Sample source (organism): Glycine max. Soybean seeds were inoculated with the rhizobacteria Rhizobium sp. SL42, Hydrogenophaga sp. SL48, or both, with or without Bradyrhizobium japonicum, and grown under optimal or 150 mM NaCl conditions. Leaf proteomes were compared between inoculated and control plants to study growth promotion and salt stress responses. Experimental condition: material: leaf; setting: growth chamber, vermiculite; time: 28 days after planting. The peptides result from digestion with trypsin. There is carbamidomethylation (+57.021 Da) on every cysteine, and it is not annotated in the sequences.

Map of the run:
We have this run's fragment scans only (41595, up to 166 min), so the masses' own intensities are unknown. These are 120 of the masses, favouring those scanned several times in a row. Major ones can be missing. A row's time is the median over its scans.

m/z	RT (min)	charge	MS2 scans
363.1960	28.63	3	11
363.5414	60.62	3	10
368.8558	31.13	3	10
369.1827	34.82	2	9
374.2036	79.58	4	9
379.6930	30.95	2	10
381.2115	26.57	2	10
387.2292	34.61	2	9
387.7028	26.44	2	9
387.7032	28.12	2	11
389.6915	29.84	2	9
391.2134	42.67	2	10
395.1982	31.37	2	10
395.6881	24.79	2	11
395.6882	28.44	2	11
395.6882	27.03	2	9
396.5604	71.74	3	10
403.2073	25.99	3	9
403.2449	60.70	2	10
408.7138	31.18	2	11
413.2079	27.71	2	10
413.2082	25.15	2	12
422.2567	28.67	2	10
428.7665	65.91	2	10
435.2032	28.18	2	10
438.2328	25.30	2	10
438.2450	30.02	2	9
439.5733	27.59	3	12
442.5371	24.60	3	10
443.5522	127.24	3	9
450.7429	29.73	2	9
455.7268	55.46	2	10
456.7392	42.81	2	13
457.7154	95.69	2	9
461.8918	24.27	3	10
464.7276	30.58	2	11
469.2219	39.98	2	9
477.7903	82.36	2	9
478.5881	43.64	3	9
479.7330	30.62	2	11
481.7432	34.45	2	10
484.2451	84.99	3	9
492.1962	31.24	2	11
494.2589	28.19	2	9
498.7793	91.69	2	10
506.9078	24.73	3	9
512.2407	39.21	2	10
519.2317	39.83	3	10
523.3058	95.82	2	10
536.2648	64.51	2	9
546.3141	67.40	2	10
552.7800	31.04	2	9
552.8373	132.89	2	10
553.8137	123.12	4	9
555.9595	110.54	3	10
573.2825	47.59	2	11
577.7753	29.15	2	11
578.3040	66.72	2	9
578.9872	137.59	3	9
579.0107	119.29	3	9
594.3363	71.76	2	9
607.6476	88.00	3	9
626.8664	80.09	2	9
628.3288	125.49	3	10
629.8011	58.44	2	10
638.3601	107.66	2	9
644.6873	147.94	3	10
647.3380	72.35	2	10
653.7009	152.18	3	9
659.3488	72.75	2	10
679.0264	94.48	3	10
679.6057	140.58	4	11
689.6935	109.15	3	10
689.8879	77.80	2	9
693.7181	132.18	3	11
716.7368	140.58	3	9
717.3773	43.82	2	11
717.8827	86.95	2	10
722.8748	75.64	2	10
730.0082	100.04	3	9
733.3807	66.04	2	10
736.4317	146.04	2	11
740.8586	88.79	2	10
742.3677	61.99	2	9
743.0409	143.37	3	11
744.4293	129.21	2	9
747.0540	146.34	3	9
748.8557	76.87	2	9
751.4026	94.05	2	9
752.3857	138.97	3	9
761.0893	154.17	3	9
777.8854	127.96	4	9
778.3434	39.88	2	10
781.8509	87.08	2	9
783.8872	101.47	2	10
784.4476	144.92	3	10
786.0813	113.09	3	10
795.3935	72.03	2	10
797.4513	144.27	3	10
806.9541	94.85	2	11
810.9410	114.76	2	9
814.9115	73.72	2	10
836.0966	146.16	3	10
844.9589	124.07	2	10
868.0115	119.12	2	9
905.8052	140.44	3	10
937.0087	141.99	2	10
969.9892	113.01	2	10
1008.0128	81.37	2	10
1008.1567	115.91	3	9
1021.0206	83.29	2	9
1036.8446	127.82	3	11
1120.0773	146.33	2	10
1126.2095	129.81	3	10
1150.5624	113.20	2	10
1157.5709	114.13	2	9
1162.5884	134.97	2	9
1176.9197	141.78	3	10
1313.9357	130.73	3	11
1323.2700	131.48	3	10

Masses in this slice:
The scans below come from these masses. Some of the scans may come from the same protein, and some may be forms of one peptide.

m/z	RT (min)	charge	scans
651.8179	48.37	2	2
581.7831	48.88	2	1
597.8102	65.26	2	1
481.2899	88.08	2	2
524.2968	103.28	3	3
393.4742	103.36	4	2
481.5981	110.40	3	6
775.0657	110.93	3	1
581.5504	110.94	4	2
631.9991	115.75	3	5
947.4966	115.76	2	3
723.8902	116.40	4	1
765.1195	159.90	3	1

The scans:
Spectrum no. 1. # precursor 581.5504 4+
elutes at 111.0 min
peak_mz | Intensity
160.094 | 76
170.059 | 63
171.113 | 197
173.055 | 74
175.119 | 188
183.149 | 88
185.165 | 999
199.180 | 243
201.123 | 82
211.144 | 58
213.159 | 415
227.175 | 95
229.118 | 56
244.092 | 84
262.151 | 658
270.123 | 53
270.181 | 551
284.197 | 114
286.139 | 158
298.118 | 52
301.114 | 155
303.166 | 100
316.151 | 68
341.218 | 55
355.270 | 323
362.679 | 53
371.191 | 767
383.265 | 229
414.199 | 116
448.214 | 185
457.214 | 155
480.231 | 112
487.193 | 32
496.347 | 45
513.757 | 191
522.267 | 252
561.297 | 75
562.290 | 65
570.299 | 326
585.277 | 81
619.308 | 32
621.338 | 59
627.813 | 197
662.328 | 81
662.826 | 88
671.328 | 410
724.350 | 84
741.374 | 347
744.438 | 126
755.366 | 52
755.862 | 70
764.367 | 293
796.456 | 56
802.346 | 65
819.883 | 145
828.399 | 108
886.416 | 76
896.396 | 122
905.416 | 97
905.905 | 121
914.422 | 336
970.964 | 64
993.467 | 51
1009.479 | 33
Best candidate: IVGIIGDQWSDLLGDHRGESR
Probability correct: 99%
Protein: Stem 31 kDa glycoprotein (VSPB, P10743)
Peak assignments:
ion	m/z
internal GI	171.113
internal GD	173.055
y1	175.119
a2	185.165
internal II-CO	199.180
internal DL-CO	201.123
b2	213.159
internal II	227.175
internal DL	229.118
internal DQ	244.092
y2	262.151
b3	270.181
internal GII	284.197
y7+++	286.139
internal GDQ	301.114
internal SDL	316.151
internal GIIG	341.218
a4	355.270
y6-NH3++	362.679
y6++	371.191
b4	383.265
internal IGDQ	414.199
y4	448.214
y8++	457.214
internal HRGE	480.231
internal GDQW	487.193
b5	496.347
y9++	513.757
y10-H2O++	561.297
y10++	570.299
y11++	627.813
y12-H2O++	662.328
y12-H2O++ M+1	662.826
y12++	671.328
y6-NH3	724.350
y6	741.374
y13-H2O++	755.366
y13-NH3++	755.862
y13++	764.367
b8	796.456
y14-NH3++	819.883
y14++	828.399
y8-NH3	896.396
y16-H2O++	905.416
y16-NH3++	905.905
y16++	914.422
y17++	970.964
y9-NH3	1009.479

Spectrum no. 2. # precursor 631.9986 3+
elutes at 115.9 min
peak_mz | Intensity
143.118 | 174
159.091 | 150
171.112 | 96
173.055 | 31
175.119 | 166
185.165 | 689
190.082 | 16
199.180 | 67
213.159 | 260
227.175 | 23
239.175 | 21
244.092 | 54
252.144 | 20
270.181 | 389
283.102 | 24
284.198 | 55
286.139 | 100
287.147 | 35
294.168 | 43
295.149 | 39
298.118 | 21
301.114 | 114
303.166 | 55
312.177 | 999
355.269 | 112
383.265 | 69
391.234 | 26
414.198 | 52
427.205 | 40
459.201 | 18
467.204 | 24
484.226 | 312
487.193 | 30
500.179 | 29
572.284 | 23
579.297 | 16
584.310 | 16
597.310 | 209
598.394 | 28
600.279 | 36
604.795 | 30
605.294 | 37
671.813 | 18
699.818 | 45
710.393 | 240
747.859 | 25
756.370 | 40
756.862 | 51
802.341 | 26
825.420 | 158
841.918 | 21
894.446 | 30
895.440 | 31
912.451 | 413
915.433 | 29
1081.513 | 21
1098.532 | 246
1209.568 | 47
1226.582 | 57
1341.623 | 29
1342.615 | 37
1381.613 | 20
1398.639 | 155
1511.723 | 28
Relative to scan 1, the neutral mass is about 429.20 Da lighter. The peaks in common include that scan's b2, b3, b4 and y1. Shifted by that mass, divided by the ion's charge: scan 1's y6 to 312.177 (y2 here), y16++ to 699.818 (y12++ here), y17++ to 756.370 (y13++ here).
Best candidate: IVGIIGDQWSDLLGDHR
Probability correct: 99%
Protein: Stem 31 kDa glycoprotein (VSPB, P10743)
Peak assignments:
ion	m/z
internal GI-CO	143.118
imm. W	159.091
internal GI	171.112
internal GD	173.055
y1	175.119
a2	185.165
internal II-CO	199.180
b2	213.159
internal II	227.175
internal DQ	244.092
b3	270.181
internal GII	284.198
internal IGD	286.139
y2-H2O	294.168
y2-NH3	295.149
internal GDQ	301.114
y2	312.177
a4	355.269
b4	383.265
internal IGDQ	414.198
y3	427.205
y4	484.226
internal GDQW	487.193
y5-H2O	579.297
y5	597.310
y10-H2O++	604.795
y10-H2O++ M+1	605.294
y12++	699.818
y6	710.393
y13++	756.370
y7	825.420
y8-H2O	894.446
y8	912.451
y9-NH3	1081.513
y9	1098.532
y10-NH3	1209.568
y10	1226.582
y11	1341.623
y11 M+1	1342.615
y12-NH3	1381.613
y12	1398.639
y13	1511.723

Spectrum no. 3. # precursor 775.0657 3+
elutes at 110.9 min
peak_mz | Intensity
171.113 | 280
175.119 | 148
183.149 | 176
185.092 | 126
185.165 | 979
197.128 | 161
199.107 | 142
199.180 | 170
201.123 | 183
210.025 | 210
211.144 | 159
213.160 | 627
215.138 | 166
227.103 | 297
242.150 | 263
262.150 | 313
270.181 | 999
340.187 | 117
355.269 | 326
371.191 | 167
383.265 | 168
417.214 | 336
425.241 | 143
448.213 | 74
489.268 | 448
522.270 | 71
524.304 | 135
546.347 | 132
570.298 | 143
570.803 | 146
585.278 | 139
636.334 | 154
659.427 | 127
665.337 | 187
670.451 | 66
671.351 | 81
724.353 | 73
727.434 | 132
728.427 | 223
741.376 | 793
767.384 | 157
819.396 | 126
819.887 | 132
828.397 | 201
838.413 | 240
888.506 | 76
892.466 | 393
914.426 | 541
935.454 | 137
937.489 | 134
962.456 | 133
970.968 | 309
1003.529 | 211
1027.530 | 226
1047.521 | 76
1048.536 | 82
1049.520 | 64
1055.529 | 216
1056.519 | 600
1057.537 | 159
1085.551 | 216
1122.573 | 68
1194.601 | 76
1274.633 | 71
Same neutral mass as scan 1, at another charge and at about the same time. The peaks in common include scan 1's y2, y4, y6, y6++, y10++, y14++, y16++ and y17++.
Best candidate: IVGIIGDQWSDLLGDHRGESR
Probability correct: 99%
Protein: Stem 31 kDa glycoprotein (VSPB, P10743)
Peak assignments:
ion	m/z
internal GI	171.113
y1	175.119
a2	185.165
b2	213.160
y2	262.150
b3	270.181
a4	355.269
y6++	371.191
b4	383.265
y4	448.213
y10++	570.298
y10++ M+1	570.803
y6-NH3	724.353
y6	741.376
y14-H2O++	819.396
y14-NH3++	819.887
y14++	828.397
y16++	914.426
y17-NH3++	962.456
y17++	970.968
y10-NH3	1122.573

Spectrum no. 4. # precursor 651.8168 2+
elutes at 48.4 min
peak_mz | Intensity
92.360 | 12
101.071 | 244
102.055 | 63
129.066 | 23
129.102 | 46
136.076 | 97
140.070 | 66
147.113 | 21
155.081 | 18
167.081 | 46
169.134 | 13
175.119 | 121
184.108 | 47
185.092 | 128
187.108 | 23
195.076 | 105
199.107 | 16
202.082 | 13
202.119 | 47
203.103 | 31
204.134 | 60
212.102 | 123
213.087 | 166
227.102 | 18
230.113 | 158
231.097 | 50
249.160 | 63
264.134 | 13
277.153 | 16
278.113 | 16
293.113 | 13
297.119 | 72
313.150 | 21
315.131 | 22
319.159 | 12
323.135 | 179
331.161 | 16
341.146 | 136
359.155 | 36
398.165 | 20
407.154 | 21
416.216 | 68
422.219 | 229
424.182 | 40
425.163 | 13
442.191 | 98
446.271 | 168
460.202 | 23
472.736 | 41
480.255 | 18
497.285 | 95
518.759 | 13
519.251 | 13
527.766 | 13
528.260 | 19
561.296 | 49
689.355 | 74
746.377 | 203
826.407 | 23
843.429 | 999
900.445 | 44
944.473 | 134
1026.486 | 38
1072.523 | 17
Best candidate: ETQTPGGADSALR
Probability correct: 99%
Protein: RRM domain-containing protein (LOC100809613, I1J4S9)
Peak assignments:
ion	m/z
imm. Q	101.071
a1	102.055
internal GA	129.066
internal PG	155.081
y1	175.119
internal TP	199.107
internal TQ-CO	202.119
a2	203.103
internal PGG	212.102
b2-H2O	213.087
internal TQ	230.113
b2	231.097
internal TPGG	313.150
a3	331.161
b3-H2O	341.146
b3	359.155
internal PGGAD	398.165
y9++	422.219
b4-H2O	442.191
y4	446.271
b4	460.202
y11-H2O++	527.766
y11-NH3++	528.260
y5	561.296
y7	689.355
y8	746.377
y9-NH3	826.407
y9	843.429
y10	944.473

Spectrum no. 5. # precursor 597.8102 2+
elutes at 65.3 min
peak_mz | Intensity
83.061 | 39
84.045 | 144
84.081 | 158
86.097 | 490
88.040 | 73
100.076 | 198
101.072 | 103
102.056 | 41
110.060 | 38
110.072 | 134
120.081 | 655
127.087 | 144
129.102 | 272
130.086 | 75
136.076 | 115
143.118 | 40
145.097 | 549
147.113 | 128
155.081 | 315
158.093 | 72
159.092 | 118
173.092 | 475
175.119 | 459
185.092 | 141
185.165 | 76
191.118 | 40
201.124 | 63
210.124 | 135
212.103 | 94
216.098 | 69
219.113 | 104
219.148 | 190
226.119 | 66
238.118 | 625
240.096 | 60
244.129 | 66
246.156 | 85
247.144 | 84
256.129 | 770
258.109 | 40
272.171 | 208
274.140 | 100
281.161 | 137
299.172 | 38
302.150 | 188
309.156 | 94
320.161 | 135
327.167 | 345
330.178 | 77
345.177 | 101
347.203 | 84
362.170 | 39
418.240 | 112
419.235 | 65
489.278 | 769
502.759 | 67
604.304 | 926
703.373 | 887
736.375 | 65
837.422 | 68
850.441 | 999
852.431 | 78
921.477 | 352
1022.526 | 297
Best candidate: ATTAFVDAATAR
Probability correct: 99%
Protein: 4-coumarate--CoA ligase-like 5 (LOC100811344, I1MBZ0)
Peak assignments:
ion	m/z
imm. D	88.040
imm. F	120.081
a2	145.097
b2-H2O	155.081
y1-NH3	158.093
b2	173.092
y1	175.119
internal AF-CO	191.118
internal AF	219.113
internal FV-CO	219.148
internal AAT-H2O	226.119
internal AAT	244.129
y2	246.156
internal FV	247.144
b3-H2O	256.129
internal DAA	258.109
b3	274.140
internal TAF-H2O	302.150
internal TAF	320.161
b4-H2O	327.167
y3-NH3	330.178
b4	345.177
y3	347.203
internal FVD	362.170
y4	418.240
y5	489.278
y10-H2O++	502.759
y6	604.304
y7	703.373
y8	850.441
y9	921.477
y10	1022.526

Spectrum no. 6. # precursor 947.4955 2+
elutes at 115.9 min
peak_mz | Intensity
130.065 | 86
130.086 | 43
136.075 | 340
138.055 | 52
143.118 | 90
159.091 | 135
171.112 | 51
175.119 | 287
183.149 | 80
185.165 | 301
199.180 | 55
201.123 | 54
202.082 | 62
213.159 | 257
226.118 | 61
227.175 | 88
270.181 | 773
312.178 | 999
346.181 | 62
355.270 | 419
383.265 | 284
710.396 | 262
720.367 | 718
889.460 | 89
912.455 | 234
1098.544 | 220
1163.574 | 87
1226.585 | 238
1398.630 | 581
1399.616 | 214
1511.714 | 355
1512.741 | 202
Same neutral mass as scan 2, at another charge and at about the same time. Shared peaks include scan 2's y1, y2, y6, y8, y9, y10, y12 and y13.
Best candidate: IVGIIGDQWSDLLGDHR
Probability correct: 99%
Protein: Stem 31 kDa glycoprotein (VSPB, P10743)
Peak assignments:
ion	m/z
internal GI-CO	143.118
imm. W	159.091
internal GI	171.112
y1	175.119
a2	185.165
internal II-CO	199.180
b2	213.159
internal II	227.175
b3	270.181
y2	312.178
a4	355.270
b4	383.265
y6	710.396
y8	912.455
y9	1098.544
y10	1226.585
y12	1398.630
y13	1511.714

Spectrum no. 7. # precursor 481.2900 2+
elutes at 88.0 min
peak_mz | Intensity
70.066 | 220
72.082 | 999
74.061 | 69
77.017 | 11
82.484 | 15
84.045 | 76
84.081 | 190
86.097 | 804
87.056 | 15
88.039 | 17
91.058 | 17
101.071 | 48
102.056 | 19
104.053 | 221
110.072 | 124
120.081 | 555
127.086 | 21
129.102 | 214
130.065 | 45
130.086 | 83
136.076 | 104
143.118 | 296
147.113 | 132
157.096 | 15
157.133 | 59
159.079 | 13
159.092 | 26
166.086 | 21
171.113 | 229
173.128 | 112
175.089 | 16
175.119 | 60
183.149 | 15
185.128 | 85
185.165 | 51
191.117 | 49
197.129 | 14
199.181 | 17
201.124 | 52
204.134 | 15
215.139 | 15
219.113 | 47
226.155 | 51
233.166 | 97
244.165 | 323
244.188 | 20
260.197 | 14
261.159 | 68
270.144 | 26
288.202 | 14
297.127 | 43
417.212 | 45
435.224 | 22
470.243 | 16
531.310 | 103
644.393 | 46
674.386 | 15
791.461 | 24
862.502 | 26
Best candidate: VAFISSIPK
Probability correct: 99%
Protein: 4-coumarate--CoA ligase-like 5 (LOC100811344, I1MBZ0)
Peak assignments:
ion	m/z
imm. P	70.066
imm. V	72.082
imm. K-NH3	84.081
imm. L/I	86.097
imm. F	120.081
y1-H2O	129.102
y1-NH3	130.086
a2	143.118
y1	147.113
b2	171.113
internal IS-CO	173.128
internal AF-CO	191.117
internal IS	201.124
internal AF	219.113
y2-H2O	226.155
internal FI-CO	233.166
y2	244.165
internal FI	261.159
internal FISS	435.224
y5	531.310
y6	644.393
y7	791.461
y8	862.502

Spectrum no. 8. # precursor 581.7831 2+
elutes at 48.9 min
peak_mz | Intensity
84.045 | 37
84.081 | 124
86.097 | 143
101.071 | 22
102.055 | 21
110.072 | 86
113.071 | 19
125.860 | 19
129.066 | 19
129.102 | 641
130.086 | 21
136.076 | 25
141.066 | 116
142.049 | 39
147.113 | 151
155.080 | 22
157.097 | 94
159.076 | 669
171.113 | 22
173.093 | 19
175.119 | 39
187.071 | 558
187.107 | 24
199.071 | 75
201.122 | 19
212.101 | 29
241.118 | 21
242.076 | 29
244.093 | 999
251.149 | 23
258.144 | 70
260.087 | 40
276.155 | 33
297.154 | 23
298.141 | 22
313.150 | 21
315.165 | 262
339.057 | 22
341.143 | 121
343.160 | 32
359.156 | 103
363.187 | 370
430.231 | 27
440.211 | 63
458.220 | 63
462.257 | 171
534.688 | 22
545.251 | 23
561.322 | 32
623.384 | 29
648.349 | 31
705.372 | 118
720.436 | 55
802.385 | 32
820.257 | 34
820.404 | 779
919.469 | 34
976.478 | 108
Best candidate: GDAVDDKVSEK
Probability correct: 60%
Not ruled out: GDVADDKVSEK [15%]
The peaks leave doubt about the order of one residue pair.
Peak assignments (top candidate):
ion	m/z
imm. E-H2O	84.045
imm. K-NH3	84.081
imm. E	102.055
y1-H2O	129.102
y1-NH3	130.086
y1	147.113
internal DA-CO	159.076
internal AV	171.113
internal DA	187.071
internal VS	187.107
b3	244.093
y2-H2O	258.144
y2	276.155
a4	315.165
b4	343.160
internal DDK	359.156
y3	363.187
internal DKVS	430.231
internal VDDK	458.220
y4	462.257
y6	705.372
y7-H2O	802.385
y7	820.404
y8	919.469

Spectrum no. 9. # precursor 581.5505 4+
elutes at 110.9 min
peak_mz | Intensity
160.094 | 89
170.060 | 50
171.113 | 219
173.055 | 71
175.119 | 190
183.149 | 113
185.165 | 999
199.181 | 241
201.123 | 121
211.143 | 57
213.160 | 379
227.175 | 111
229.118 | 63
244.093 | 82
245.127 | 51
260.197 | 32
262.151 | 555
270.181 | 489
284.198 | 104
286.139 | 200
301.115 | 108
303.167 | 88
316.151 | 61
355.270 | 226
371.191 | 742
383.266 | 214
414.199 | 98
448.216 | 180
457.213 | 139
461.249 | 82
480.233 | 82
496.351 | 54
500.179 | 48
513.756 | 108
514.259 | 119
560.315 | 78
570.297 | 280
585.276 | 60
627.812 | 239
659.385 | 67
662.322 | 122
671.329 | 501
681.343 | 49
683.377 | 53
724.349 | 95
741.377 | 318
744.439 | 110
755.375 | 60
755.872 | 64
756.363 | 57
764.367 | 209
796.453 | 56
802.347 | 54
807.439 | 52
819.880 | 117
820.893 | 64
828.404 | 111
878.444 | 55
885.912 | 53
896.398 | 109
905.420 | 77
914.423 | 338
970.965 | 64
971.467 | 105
The same precursor as scan 1 and at about the same time. Shared peaks include that scan's y9++, y10++, y11++, y12++, y13++, y14++, y16++ and y17++.
Best candidate: IVGIIGDQWSDLLGDHRGESR
Probability correct: 99%
Protein: Stem 31 kDa glycoprotein (VSPB, P10743)
Peak assignments:
ion	m/z
internal GI	171.113
internal GD	173.055
y1	175.119
a2	185.165
internal II-CO	199.181
internal DL-CO	201.123
b2	213.160
internal II	227.175
internal DL	229.118
internal DQ	244.093
y2-NH3	245.127
y2	262.151
b3	270.181
internal GII	284.198
y7+++	286.139
internal GDQ	301.115
internal SDL	316.151
a4	355.270
y6++	371.191
b4	383.266
internal IGDQ	414.199
y4	448.216
y8++	457.213
internal HRGE	480.233
b5	496.351
y9++	513.756
y18++++	514.259
y10++	570.297
y11++	627.812
y12-H2O++	662.322
y12++	671.329
y6-NH3	724.349
y6	741.377
y13++	764.367
b8	796.453
y14-NH3++	819.880
y14++	828.404
y15++	885.912
y8-NH3	896.398
y16-H2O++	905.420
y16++	914.423
y17++	970.965
y17++ M+1	971.467

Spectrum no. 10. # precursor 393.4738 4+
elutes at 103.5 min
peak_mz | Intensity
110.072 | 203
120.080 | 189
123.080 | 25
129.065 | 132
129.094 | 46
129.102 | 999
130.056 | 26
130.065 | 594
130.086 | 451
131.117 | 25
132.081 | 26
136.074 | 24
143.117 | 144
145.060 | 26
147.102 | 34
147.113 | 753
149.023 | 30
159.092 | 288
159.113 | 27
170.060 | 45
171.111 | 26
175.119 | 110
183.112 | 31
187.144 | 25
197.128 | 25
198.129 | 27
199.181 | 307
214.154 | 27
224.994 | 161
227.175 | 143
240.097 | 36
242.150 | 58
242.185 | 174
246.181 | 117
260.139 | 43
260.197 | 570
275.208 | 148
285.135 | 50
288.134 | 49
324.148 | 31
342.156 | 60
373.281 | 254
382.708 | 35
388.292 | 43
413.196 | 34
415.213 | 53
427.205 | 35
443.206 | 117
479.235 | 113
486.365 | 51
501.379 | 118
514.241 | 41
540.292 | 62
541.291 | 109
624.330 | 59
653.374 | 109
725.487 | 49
Best candidate: KAGFHTWEQLILK
Probability correct: 99%
Protein: Stem 31 kDa glycoprotein (VSPB, P10743)
Peak assignments:
ion	m/z
imm. H	110.072
b3-H2O++	120.080
internal AG	129.065
y1-H2O	129.102
y1-NH3	130.086
y1	147.113
imm. W	159.092
b2-NH3	183.112
y3++	187.144
internal LI-CO	199.181
internal QL-CO	214.154
internal LI	227.175
internal QL	242.150
y2-H2O	242.185
internal TW-CO	260.139
y2	260.197
internal FH	285.135
internal TW	288.134
internal GFH	342.156
y3	373.281
internal AGFH	413.196
internal GFHT	443.206
b8++	479.235
y4	486.365
b5	541.291
b6-H2O	624.330

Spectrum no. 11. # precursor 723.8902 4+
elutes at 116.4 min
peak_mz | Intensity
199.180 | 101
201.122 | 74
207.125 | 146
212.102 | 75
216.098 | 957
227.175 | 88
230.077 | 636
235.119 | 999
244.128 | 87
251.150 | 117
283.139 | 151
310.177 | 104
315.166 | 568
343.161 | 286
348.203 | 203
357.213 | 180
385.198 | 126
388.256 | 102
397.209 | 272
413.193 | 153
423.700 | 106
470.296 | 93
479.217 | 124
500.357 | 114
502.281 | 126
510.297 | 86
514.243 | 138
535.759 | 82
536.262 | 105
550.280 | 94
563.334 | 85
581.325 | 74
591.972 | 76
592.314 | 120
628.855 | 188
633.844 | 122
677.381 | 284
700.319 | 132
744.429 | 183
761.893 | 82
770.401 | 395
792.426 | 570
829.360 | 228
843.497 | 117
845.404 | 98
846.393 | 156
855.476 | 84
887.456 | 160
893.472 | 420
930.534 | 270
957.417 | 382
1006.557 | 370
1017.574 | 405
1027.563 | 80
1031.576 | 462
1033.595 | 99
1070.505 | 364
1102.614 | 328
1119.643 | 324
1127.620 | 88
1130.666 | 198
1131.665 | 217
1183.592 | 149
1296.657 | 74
Best candidate: AGFHTWEQLILKDPHLITPNALSYK
Probability correct: 99%
Protein: Stem 31 kDa glycoprotein (VSPB, P10743)
Peak assignments:
ion	m/z
internal LI-CO	199.180
internal LS	201.122
internal PH-CO	207.125
internal PN	212.102
internal LI	227.175
internal PH	235.119
internal KD	244.128
internal HL	251.150
internal PNA	283.139
y2	310.177
internal PHL	348.203
internal LKD	357.213
a4	385.198
y3	397.209
b4	413.193
internal ILKD	470.296
b8++	479.217
y4	510.297
b5	514.243
b9++	535.759
b9++ M+1	536.262
y5	581.325
b15+++	591.972
y11++	628.855
y12++	677.381
b6	700.319
b13-NH3++	761.893
b13++	770.401
y7	792.426
b7	829.360
y15++	855.476
b15++	887.456
y8	893.472
b8	957.417
y9	1006.557
b9	1070.505
y10-NH3	1102.614
y10	1119.643
b10	1183.592
Probably mixed in: TNVIGTLNMLGLAK (2+, m/z 722.91): b2 216.098, b3 315.166, y4 388.256, y10 1017.574, y11 1130.666

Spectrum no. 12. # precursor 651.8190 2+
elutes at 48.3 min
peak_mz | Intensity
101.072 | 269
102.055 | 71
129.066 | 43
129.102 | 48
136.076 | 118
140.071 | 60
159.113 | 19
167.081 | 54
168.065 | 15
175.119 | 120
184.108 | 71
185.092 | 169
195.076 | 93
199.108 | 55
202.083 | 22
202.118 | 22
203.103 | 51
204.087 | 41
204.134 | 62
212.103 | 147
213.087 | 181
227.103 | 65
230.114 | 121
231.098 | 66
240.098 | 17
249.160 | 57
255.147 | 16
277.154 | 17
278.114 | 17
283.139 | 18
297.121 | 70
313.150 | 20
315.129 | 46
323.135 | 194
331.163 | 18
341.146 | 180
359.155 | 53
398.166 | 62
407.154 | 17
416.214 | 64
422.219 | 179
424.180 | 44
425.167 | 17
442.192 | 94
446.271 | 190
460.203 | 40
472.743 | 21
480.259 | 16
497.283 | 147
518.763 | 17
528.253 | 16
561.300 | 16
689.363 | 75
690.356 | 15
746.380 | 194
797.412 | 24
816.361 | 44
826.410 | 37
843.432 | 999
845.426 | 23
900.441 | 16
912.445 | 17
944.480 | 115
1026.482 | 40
The same precursor as scan 4 and at about the same time. Recurring here: scan 4's y1, y4, y5, y7, y8, y9, y9++ and y10.
Best candidate: ETQTPGGADSALR
Probability correct: 99%
Protein: RRM domain-containing protein (LOC100809613, I1J4S9)
Peak assignments:
ion	m/z
imm. Q	101.072
a1	102.055
internal GA	129.066
y1	175.119
internal TP	199.108
internal TQ-CO	202.118
a2	203.103
internal PGG	212.103
b2-H2O	213.087
internal TQ	230.114
b2	231.098
internal PGGA	283.139
internal TPGG	313.150
a3	331.163
b3-H2O	341.146
b3	359.155
internal PGGAD	398.166
y9++	422.219
b4-H2O	442.192
y4	446.271
b4	460.203
y10++	472.743
y5	561.300
y7	689.363
y8	746.380
y9-NH3	826.410
y9	843.432
y10	944.480

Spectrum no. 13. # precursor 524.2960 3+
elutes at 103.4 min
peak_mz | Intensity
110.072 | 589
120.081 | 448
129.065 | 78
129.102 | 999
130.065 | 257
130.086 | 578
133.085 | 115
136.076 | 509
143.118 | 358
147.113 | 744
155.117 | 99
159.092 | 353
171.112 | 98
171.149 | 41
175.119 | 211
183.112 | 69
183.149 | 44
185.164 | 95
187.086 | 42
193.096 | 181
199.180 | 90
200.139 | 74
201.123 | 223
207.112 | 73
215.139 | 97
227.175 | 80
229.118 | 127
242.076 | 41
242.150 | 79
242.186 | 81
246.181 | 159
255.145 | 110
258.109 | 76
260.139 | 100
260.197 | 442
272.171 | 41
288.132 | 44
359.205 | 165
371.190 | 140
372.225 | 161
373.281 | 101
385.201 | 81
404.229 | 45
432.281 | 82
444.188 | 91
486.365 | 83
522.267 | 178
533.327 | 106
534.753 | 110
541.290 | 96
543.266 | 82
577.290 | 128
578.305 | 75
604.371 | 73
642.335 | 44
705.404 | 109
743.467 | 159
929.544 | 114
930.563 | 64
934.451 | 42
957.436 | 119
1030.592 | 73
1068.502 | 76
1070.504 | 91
Same neutral mass as scan 10, at another charge and at about the same time. The peaks in common include scan 10's b5, y1, y2, y3 and y4.
Best candidate: KAGFHTWEQLILK
Probability correct: 99%
Protein: Stem 31 kDa glycoprotein (VSPB, P10743)
Peak assignments:
ion	m/z
imm. H	110.072
b3-H2O++	120.081
internal AG	129.065
y1-H2O	129.102
y1-NH3	130.086
y1	147.113
imm. W	159.092
b2-NH3	183.112
internal LI-CO	199.180
b2	200.139
internal LI	227.175
internal QL	242.150
y2-H2O	242.186
internal EQ	258.109
internal TW-CO	260.139
y2	260.197
internal TW	288.132
internal EQL	371.190
y3	373.281
b4	404.229
internal WEQ	444.188
y4	486.365
b9-NH3++	534.753
b5	541.290
b9++	543.266
b6	642.335
y6	743.467
y7	929.544
y8	1030.592

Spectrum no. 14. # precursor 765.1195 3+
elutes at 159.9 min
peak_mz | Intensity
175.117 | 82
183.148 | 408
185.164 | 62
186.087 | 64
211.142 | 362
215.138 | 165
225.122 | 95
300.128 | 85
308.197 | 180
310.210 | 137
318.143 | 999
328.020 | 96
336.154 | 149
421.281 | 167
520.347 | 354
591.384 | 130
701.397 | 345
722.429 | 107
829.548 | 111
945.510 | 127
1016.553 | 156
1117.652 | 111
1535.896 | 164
Best candidate: ATYLPLVPPILVAMLNNAAAIK
Probability correct: 60%
Protein: 4-coumarate--CoA ligase-like 5 (LOC100811344, I1MBZ0), if the peptide is right
Peak assignments:
ion	m/z
internal LP-CO	183.148
internal NA	186.087
internal LP	211.142
internal NNA	300.128
internal PPI	308.197
internal PLV	310.210
b3-H2O	318.143
b3	336.154
internal PPIL	421.281
internal PPILV	520.347
internal PPILVA	591.384
y7	701.397
y9	945.510
y10	1016.553
y15	1535.896

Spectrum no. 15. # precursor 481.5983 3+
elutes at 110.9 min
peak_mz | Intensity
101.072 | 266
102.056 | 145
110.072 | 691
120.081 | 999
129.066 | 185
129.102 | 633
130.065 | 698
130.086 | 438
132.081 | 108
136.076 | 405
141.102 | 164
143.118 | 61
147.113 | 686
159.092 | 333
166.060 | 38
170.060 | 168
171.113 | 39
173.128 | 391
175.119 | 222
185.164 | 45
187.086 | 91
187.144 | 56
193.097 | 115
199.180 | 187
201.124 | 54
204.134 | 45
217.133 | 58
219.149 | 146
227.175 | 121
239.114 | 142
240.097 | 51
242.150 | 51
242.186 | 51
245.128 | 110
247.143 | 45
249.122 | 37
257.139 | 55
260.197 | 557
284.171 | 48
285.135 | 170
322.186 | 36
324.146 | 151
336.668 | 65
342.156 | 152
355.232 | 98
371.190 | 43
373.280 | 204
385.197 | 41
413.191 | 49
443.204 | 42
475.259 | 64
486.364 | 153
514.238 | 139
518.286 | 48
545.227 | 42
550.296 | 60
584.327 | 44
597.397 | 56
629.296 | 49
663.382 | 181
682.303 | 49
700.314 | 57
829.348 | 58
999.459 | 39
Against scan 10, the neutral mass is about 128.09 Da lighter. The peaks in common include that scan's y1, y2, y3, y3++ and y4. Shifted by that mass: scan 10's b5 to 413.191 (b4 here).
Best candidate: AGFHTWEQLILK
Probability correct: 99%
Protein: Stem 31 kDa glycoprotein (VSPB, P10743)
Peak assignments:
ion	m/z
a2	101.072
imm. E	102.056
imm. H	110.072
imm. F	120.081
b2	129.066
y1-H2O	129.102
y1-NH3	130.086
y1	147.113
imm. W	159.092
y3++	187.144
internal LI-CO	199.180
internal LI	227.175
internal HT	239.114
internal QL	242.150
y2-H2O	242.186
internal FH-CO	257.139
y2	260.197
internal FH	285.135
internal GFH	342.156
internal QLI	355.232
internal EQL	371.190
y3	373.280
a4	385.197
b4	413.191
internal GFHT	443.204
y4	486.364
b5	514.238
y9++	584.327
y5-NH3	597.397
b6-H2O	682.303
b6	700.314
b7	829.348

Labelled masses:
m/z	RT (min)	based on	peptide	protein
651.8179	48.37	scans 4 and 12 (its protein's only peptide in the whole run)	ETQTPGGADSALR	RRM domain-containing protein (I1J4S9) (rests on one peptide)
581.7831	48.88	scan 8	GDAVDDKVSEK (uncertain)	-
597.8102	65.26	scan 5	ATTAFVDAATAR	4-coumarate--CoA ligase-like 5 (I1MBZ0)
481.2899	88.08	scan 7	VAFISSIPK	4-coumarate--CoA ligase-like 5 (I1MBZ0)
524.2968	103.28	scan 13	KAGFHTWEQLILK	VSPB
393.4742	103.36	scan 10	KAGFHTWEQLILK	VSPB
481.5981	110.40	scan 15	AGFHTWEQLILK	VSPB
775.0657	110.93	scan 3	IVGIIGDQWSDLLGDHRGESR	VSPB
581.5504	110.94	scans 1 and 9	IVGIIGDQWSDLLGDHRGESR	VSPB
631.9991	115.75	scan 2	IVGIIGDQWSDLLGDHR	VSPB
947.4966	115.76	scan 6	IVGIIGDQWSDLLGDHR	VSPB
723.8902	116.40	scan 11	AGFHTWEQLILKDPHLITPNALSYK	VSPB
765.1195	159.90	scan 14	ATYLPLVPPILVAMLNNAAAIK (uncertain)	4-coumarate--CoA ligase-like 5 (I1MBZ0), if the peptide is right

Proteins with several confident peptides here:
- Scans 1, 2, 3, 6, 9, 10, 11, 13 and 15: 5 peptides of Stem 31 kDa glycoprotein (VSPB, P10743). These scans cover residues 183-208 and 222-242 of its 254 residues.
- Scans 5 and 7: 2 peptides of 4-coumarate--CoA ligase-like 5 (LOC100811344, I1MBZ0). These scans cover residues 46-57 and 522-530 of its 549 residues. Scan 14 may belong here too.